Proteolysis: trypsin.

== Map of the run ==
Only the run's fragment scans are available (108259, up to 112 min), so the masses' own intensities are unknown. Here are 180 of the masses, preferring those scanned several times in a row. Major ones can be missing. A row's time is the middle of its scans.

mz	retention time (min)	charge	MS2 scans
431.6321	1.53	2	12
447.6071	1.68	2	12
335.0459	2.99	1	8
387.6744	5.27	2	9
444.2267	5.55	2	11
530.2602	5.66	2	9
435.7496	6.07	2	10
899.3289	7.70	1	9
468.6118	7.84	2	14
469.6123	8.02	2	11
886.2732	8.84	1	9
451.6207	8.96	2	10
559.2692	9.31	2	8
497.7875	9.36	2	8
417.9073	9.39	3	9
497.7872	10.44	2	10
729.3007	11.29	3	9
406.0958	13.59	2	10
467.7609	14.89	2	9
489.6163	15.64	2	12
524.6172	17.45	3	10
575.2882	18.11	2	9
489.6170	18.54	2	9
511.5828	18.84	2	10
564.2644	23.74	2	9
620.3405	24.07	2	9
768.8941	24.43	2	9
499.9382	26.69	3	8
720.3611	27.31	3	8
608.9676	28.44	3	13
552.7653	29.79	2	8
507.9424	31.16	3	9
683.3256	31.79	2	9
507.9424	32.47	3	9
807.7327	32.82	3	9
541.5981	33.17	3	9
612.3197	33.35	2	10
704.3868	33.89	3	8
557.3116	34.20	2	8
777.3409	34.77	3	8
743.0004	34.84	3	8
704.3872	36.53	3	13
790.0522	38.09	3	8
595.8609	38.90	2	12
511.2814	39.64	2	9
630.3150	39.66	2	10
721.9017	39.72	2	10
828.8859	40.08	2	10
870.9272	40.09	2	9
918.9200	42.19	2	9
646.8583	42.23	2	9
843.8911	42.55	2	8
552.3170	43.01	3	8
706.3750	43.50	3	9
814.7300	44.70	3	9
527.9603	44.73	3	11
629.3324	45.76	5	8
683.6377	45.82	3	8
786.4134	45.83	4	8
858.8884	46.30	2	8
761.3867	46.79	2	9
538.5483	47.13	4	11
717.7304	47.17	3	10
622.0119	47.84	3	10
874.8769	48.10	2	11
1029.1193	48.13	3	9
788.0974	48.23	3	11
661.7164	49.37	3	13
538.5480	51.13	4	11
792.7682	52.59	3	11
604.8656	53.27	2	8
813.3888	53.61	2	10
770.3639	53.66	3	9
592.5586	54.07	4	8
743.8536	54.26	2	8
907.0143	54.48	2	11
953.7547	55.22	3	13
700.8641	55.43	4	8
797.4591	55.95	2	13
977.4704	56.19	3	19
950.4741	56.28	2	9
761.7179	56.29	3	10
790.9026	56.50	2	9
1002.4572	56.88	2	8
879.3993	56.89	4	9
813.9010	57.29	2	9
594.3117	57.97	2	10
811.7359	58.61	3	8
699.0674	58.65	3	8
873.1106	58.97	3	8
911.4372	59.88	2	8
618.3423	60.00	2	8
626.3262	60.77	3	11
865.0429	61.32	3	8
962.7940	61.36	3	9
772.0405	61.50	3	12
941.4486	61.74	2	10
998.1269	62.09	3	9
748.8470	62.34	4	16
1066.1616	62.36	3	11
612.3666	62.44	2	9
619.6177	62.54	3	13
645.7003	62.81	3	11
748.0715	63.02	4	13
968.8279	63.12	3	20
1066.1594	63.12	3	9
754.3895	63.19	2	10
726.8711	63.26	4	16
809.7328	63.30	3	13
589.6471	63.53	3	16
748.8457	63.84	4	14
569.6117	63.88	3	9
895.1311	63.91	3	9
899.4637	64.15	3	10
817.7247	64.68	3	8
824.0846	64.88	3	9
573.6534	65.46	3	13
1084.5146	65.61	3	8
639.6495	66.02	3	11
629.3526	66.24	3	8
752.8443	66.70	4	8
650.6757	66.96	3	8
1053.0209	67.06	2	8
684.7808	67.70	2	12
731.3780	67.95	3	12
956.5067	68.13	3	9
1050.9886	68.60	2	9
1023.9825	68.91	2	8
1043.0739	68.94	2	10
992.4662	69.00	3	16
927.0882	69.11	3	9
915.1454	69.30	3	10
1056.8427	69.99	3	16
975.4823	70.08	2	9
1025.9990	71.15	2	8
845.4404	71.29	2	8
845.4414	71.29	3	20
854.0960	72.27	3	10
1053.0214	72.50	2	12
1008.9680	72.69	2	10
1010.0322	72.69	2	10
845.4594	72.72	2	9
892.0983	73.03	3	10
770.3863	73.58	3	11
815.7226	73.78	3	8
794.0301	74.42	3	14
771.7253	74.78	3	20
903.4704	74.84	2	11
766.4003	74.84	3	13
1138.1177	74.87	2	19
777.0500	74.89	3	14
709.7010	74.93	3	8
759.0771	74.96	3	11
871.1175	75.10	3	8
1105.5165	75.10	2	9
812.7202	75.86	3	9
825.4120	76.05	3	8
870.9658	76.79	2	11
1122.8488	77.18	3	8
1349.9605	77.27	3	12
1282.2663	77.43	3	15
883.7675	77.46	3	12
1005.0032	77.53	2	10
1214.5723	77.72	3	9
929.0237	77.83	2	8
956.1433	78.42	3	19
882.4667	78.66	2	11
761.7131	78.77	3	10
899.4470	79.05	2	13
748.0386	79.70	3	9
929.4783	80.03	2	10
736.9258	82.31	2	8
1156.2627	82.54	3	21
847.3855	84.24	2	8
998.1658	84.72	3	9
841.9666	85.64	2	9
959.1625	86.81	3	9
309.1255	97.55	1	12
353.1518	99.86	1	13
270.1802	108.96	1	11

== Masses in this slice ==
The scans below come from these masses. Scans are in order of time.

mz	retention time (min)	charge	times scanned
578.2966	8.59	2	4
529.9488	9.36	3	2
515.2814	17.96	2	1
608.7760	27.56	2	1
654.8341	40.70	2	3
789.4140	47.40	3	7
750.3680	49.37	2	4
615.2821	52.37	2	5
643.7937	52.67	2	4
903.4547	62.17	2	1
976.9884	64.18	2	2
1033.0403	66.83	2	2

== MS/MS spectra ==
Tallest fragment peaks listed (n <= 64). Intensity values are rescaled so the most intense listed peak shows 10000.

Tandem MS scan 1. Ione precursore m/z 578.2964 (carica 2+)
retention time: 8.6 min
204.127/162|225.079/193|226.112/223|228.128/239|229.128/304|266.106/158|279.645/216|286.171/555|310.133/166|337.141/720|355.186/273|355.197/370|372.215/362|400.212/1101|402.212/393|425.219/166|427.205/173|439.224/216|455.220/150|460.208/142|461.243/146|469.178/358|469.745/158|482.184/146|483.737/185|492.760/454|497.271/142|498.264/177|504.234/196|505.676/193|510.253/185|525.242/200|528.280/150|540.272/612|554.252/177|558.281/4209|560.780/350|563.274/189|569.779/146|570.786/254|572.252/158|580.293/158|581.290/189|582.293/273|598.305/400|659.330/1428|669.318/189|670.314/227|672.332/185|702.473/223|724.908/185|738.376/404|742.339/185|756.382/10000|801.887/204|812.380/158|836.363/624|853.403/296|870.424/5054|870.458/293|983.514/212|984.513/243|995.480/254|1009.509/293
Ion assignments: 279.645 y6++ | 286.171 b3 | 400.212 b4 | 427.205 y9-NH3++ | 461.243 y5 | 483.737 y10-NH3++ | 497.271 b5 | 540.272 y6-H2O | 558.281 y6 | 569.779 precursor-NH3++ | 580.293 b6-H2O | 581.290 b6-NH3 | 598.305 b6 | 659.330 y7 | 738.376 y8-H2O | 756.382 y8 | 853.403 y9-NH3 | 870.424 y9 | 983.514 y10 | 984.513 y10 M+1 | 1009.509 b11
Match: TAINPTPAGEGK
Estimated confidence: 99%

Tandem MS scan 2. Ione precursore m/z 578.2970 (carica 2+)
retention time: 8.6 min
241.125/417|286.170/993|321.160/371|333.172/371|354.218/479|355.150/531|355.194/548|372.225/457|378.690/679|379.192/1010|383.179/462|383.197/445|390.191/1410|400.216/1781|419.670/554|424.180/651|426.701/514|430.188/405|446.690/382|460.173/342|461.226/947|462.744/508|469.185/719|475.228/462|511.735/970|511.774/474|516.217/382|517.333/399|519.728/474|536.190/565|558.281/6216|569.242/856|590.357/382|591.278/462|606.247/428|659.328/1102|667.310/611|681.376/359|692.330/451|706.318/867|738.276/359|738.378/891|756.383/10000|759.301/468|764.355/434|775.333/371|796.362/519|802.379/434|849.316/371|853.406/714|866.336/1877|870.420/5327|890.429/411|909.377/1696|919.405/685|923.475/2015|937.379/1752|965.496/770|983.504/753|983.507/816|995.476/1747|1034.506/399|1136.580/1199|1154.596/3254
The same precursor as scan 1 and at about the same time. Recurring here: that scan's b3, b4, y6, y7, y8, y9 and y10.
Ion assignments: 286.170 b3 | 321.160 y7-H2O++ | 333.172 y3 | 378.690 y8++ | 383.197 b4-NH3 | 390.191 y4 | 400.216 b4 | 426.701 y9-H2O++ | 461.226 y5 | 558.281 y6 | 659.328 y7 | 738.378 y8-H2O | 756.383 y8 | 853.406 y9-NH3 | 870.420 y9 | 965.496 y10-H2O | 983.507 y10
Match: TAINPTPAGEGK
Estimated confidence: 99%

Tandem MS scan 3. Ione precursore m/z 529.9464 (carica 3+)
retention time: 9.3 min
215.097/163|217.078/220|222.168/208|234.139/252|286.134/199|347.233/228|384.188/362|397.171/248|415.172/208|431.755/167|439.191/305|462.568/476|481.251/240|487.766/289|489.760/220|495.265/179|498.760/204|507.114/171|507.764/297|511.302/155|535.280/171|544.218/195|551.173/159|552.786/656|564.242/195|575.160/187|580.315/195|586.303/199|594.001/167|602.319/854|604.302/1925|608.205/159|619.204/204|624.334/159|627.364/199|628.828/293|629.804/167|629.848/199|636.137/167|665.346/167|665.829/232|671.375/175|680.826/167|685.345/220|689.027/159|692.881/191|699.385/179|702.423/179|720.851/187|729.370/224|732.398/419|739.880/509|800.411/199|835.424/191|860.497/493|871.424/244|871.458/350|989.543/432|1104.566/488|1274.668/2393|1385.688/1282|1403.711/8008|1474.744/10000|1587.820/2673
Ion assignments: none
Match: none found

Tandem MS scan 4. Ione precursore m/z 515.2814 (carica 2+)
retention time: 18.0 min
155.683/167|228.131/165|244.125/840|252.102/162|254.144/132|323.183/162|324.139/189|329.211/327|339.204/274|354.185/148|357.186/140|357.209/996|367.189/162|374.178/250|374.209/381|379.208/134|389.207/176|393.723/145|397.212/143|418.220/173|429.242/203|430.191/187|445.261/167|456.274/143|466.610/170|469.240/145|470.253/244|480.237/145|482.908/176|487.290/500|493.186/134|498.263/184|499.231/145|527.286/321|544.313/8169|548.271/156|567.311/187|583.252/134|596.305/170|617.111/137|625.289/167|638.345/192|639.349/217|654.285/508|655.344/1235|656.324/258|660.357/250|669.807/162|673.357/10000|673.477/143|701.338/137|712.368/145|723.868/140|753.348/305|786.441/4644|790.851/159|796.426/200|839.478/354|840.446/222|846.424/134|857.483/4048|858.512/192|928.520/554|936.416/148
Ion assignments: 244.125 b3 | 339.204 b4-H2O | 357.186 y3-NH3 | 357.209 b4 | 374.209 y3 | 393.723 y7++ | 429.242 y8++ | 487.290 y4 | 527.286 y5-NH3 | 544.313 y5 | 638.345 b7-H2O | 655.344 y6-H2O | 656.324 y6-NH3 | 673.357 y6 | 786.441 y7 | 839.478 y8-H2O | 840.446 y8-NH3 | 857.483 y8 | 928.520 y9
Match: TAAIEGLAQR
Estimated confidence: 99%

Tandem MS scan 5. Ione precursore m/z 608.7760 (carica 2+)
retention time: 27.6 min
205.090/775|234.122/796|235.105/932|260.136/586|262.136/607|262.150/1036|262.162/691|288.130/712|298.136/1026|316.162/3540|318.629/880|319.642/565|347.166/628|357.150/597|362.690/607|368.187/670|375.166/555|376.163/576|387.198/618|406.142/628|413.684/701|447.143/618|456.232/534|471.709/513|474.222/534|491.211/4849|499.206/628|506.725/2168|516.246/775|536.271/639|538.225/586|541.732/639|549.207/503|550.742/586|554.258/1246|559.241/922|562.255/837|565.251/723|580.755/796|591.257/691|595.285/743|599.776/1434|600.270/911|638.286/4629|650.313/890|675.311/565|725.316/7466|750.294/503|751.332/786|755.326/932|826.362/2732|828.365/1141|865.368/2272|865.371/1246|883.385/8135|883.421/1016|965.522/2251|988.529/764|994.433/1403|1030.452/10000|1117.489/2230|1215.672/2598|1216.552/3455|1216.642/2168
Ion assignments: 235.105 int SF | 262.150 y2 | 316.162 b3-H2O | 319.642 y5++ | 413.684 y7++ | 491.211 y4 | 506.725 y9-H2O++ | 559.241 y10++ | 599.776 precursor-H2O++ | 600.270 precursor-NH3++ | 638.286 y5 | 725.316 y6 | 826.362 y7 | 865.371 y8-H2O | 883.385 y8 | 1030.452 y9 | 1117.489 y10 | 1216.552 precursor
Match: VSFGTSFNDSR
Estimated confidence: 99%

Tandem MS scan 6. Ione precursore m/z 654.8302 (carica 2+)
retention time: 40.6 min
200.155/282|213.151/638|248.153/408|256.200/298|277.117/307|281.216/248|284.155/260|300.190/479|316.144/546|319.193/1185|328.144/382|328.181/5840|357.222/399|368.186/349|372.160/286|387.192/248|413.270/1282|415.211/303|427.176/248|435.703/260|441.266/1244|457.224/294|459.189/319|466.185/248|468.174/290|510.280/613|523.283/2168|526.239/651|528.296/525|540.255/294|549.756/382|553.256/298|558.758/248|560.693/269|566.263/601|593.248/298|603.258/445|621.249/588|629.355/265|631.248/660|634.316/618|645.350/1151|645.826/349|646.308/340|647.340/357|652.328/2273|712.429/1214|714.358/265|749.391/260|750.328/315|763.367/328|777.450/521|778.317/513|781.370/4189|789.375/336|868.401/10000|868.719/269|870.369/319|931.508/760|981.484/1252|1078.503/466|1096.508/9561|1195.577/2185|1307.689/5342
Ion assignments: 300.190 a3 | 319.193 y3 | 328.181 b3 | 413.270 a4 | 441.266 b4 | 510.280 b5-H2O | 523.283 y5 | 528.296 b5 | 540.255 y10-NH3++ | 634.316 y6-H2O | 645.826 precursor-H2O++ | 646.308 precursor-NH3++ | 652.328 y6 | 763.367 y7-H2O | 781.370 y7 | 868.401 y8 | 981.484 y9 | 1078.503 y10-H2O | 1096.508 y10 | 1195.577 y11
Match: IVDLSEEGFATK
Estimated confidence: 99%

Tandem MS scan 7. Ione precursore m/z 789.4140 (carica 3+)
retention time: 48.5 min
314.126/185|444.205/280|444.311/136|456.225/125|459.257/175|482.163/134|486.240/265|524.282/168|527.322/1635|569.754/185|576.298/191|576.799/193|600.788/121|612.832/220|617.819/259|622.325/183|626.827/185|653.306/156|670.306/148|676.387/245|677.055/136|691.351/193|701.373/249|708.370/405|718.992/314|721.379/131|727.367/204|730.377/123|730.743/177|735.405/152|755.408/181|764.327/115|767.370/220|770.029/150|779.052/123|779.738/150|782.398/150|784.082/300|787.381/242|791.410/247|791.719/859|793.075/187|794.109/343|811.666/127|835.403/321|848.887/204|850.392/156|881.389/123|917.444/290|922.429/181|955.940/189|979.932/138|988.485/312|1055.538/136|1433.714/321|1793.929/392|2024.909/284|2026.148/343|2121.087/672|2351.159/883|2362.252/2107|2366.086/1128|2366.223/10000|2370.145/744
Ion assignments: none
Match: no peptide assigned

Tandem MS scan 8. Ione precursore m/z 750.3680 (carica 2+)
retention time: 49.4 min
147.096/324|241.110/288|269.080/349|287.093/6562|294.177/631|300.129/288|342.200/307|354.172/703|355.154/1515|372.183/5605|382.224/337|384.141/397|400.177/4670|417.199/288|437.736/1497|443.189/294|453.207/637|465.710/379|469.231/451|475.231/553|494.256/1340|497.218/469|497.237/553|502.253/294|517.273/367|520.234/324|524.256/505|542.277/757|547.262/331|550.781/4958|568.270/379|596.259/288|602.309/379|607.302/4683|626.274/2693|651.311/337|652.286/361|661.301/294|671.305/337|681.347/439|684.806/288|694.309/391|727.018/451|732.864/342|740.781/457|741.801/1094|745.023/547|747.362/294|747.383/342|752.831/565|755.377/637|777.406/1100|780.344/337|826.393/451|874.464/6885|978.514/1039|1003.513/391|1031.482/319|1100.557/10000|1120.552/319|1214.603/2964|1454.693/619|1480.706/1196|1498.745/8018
Ion assignments: 287.093 b3 | 294.177 y2 | 372.183 a4 | 400.177 b4 | 437.736 y8++ | 494.256 int PEPGI | 497.237 b5 | 502.253 y9++ | 542.277 y10-NH3++ | 550.781 y10++ | 607.302 y5 | 626.274 b6 | 777.406 y7 | 780.344 b8 | 874.464 y8 | 1003.513 y9 | 1100.557 y10
Match: GDNIPEPGIPESFK
Estimated confidence: 99%

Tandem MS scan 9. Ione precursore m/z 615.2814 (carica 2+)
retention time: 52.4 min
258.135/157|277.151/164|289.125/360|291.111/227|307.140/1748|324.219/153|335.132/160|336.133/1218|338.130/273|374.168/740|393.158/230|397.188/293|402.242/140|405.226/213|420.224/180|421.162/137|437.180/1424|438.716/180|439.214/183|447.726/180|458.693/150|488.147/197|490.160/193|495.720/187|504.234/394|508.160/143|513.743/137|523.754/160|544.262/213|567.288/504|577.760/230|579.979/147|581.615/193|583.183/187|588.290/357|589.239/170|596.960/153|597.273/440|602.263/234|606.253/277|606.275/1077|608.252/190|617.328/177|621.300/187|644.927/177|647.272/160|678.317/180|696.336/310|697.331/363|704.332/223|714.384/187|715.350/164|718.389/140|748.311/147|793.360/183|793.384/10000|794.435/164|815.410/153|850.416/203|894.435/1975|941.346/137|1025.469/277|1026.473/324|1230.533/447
Ion assignments: 307.140 y2 | 336.133 b3 | 374.168 int PEF | 397.188 y6++ | 420.224 y3 | 437.180 b4 | 438.716 y7-H2O++ | 439.214 y7-NH3++ | 447.726 y7++ | 504.234 y8-H2O++ | 567.288 y4 | 577.760 y9-H2O++ | 606.275 precursor-H2O++ | 678.317 y5-H2O | 696.336 y5 | 793.384 y6 | 894.435 y7 | 1025.469 y8 | 1026.473 y8 M+1
Match: GFMTPEFIC[Carbamidomethyl]K
Estimated confidence: 99%

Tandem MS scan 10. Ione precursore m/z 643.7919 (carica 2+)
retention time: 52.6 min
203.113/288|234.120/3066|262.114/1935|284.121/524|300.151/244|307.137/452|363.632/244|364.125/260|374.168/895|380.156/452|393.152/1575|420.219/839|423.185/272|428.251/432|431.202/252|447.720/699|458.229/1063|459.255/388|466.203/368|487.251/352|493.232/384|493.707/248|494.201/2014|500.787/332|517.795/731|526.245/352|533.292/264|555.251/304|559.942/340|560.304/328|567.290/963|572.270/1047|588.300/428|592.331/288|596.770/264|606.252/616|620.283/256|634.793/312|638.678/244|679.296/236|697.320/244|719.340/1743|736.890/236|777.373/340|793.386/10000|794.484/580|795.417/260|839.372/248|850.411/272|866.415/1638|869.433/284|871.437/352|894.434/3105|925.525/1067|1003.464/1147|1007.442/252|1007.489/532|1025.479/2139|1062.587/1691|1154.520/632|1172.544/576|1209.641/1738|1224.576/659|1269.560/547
Against scan 9, this peptide measures about 57.02 Da heavier. Recurring here: scan 9's y2, y3, y4, y6, y7, y7++ and y8. Moved by the same mass: that scan's b3 to 393.152, b4 to 494.201.
Ion assignments: 234.120 a2 | 262.114 b2 | 307.137 y2 | 374.168 int PEF | 393.152 b3 | 420.219 y3 | 447.720 y7++ | 487.251 int PEFI | 494.201 b4 | 567.290 y4 | 634.793 precursor-H2O++ | 679.296 y5-NH3 | 793.386 y6 | 894.434 y7 | 1007.442 y8-H2O | 1025.479 y8 | 1154.520 y9-H2O | 1172.544 y9
Match: [Carbamidomethyl]-GFMTPEFIC[Carbamidomethyl]K
Estimated confidence: 90%

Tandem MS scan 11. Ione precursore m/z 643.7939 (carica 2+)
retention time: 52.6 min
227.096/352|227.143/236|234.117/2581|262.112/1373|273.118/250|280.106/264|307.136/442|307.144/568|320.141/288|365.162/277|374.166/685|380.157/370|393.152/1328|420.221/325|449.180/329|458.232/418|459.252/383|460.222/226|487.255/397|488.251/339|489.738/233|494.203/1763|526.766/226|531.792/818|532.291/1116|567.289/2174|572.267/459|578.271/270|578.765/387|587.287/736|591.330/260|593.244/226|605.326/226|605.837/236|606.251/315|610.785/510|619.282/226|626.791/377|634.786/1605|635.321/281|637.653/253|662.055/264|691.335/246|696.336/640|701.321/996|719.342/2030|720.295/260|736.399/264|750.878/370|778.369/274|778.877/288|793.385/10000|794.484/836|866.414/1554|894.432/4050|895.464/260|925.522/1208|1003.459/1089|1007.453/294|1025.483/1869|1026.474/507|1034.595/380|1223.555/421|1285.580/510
Same precursor as scan 10 and at about the same time. Shared peaks include scan 10's b3, b4, y2, y3, y4, y6, y7 and y8.
Ion assignments: 262.112 b2 | 307.144 y2 | 365.162 a3 | 374.166 int PEF | 393.152 b3 | 420.221 y3 | 487.255 int PEFI | 494.203 b4 | 567.289 y4 | 578.271 y9-NH3++ | 634.786 precursor-H2O++ | 696.336 y5 | 720.295 b6 | 793.385 y6 | 894.432 y7 | 1007.453 y8-H2O | 1025.483 y8
Match: [Carbamidomethyl]-GFMTPEFIC[Carbamidomethyl]K
Estimated confidence: 70%
Other candidates: none of these - 30%

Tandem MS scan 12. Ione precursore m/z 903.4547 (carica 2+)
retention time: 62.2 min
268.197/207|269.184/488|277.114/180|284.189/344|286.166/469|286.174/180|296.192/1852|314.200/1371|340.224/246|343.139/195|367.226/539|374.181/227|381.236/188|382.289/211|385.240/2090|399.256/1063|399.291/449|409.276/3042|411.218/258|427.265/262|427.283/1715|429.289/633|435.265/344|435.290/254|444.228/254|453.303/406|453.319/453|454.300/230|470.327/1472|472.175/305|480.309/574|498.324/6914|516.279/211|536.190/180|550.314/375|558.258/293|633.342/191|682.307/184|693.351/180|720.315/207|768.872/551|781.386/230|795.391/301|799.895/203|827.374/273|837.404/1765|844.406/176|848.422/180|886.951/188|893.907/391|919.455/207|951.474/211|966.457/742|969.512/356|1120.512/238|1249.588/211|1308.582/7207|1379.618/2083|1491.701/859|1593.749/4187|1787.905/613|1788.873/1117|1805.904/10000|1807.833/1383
Ion assignments: 286.174 int TLA | 296.192 b3-H2O | 343.139 int PNM | 385.240 int VTLA | 409.276 b4-H2O | 435.265 y3 | 480.309 b5-H2O | 498.324 b5 | 693.351 y5 | 837.404 y7 | 966.457 y8 | 969.512 b9 | 1308.582 y11 | 1379.618 y12 | 1593.749 y14 | 1805.904 precursor
Match: LVTLAPNMEGSEEFIR
Estimated confidence: 90%

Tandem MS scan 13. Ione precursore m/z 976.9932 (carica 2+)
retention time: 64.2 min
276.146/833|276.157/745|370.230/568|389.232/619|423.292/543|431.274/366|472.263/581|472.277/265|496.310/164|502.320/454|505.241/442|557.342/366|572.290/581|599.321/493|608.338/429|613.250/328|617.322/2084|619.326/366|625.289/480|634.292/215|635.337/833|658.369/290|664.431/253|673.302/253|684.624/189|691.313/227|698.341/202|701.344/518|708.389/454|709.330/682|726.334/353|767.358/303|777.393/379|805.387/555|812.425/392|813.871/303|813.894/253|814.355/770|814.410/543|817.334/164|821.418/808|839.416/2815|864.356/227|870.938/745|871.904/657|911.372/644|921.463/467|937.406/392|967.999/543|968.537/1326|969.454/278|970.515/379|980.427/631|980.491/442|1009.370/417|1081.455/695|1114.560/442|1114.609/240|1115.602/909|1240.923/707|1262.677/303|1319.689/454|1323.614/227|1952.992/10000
Ion assignments: none
Match: none found

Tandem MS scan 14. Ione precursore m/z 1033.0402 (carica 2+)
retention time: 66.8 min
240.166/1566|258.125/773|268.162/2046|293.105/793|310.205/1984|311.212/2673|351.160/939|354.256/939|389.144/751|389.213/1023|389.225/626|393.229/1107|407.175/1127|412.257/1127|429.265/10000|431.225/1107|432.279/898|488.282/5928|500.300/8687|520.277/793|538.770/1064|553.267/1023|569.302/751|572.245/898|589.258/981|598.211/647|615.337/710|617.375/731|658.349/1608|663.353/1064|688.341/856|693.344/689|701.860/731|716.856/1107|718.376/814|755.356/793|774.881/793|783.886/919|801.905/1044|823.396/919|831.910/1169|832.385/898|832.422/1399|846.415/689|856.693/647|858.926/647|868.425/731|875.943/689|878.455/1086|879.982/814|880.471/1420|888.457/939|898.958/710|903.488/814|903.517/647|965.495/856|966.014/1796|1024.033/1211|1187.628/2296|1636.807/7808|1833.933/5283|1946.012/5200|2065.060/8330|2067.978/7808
Ion assignments: 268.162 int APV | 389.213 b4 | 429.265 y4 | 431.225 int YAPV | 488.282 b5 | 500.300 y5 | 572.245 int PNC[Carbamidomethyl]SI | 658.349 b12++ | 693.344 b13-NH3++ | 701.860 b13++ | 774.881 b14-NH3++ | 858.926 b16-NH3++ | 878.455 y8 | 1024.033 precursor-H2O++ | 1187.628 b11 | 1636.807 b15 | 1946.012 b18 | 2065.060 precursor
Match: GFIAVKPNC[Carbamidomethyl]SIQSYAPVLT
Estimated confidence: 75%
Other candidates: none of these - 25%

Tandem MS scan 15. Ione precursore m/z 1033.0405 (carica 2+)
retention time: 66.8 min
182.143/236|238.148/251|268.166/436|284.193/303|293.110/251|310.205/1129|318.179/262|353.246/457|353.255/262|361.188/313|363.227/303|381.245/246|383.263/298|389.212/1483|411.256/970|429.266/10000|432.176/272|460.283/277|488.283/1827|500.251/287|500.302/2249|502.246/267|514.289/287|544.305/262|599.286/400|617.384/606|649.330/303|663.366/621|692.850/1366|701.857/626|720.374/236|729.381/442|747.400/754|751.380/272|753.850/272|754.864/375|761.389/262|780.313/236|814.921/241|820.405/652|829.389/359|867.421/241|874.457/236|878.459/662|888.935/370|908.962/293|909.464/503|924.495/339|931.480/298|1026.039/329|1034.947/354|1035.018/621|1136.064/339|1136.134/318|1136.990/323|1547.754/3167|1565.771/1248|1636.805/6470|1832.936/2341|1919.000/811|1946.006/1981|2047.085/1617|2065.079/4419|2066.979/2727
Ion assignments: 268.166 int APV | 284.193 int IAV | 318.179 b3 | 381.245 int APVL | 389.212 b4 | 411.256 y4-H2O | 429.266 y4 | 488.283 b5 | 500.302 y5 | 649.330 b12-H2O++ | 663.366 y6 | 692.850 b13-H2O++ | 701.857 b13++ | 867.421 b16++ | 874.457 y16++ | 878.459 y8 | 1547.754 b14-H2O | 1565.771 b14 | 1636.805 b15 | 1832.936 b17 | 1946.006 b18
Match: GFIAVKPNC[Carbamidomethyl]SIQSYAPVLT
Estimated confidence: 99%

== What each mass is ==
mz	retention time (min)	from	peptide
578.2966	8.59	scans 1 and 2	TAINPTPAGEGK
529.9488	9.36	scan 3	not assigned
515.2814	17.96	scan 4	TAAIEGLAQR
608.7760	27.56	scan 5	VSFGTSFNDSR
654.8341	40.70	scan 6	IVDLSEEGFATK
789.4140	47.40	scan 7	not assigned
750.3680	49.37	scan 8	GDNIPEPGIPESFK
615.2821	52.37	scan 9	GFMTPEFIC[Carbamidomethyl]K
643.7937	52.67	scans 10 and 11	[Carbamidomethyl]-GFMTPEFIC[Carbamidomethyl]K
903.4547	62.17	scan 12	LVTLAPNMEGSEEFIR
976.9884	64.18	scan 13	not assigned
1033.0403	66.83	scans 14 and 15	GFIAVKPNC[Carbamidomethyl]SIQSYAPVLT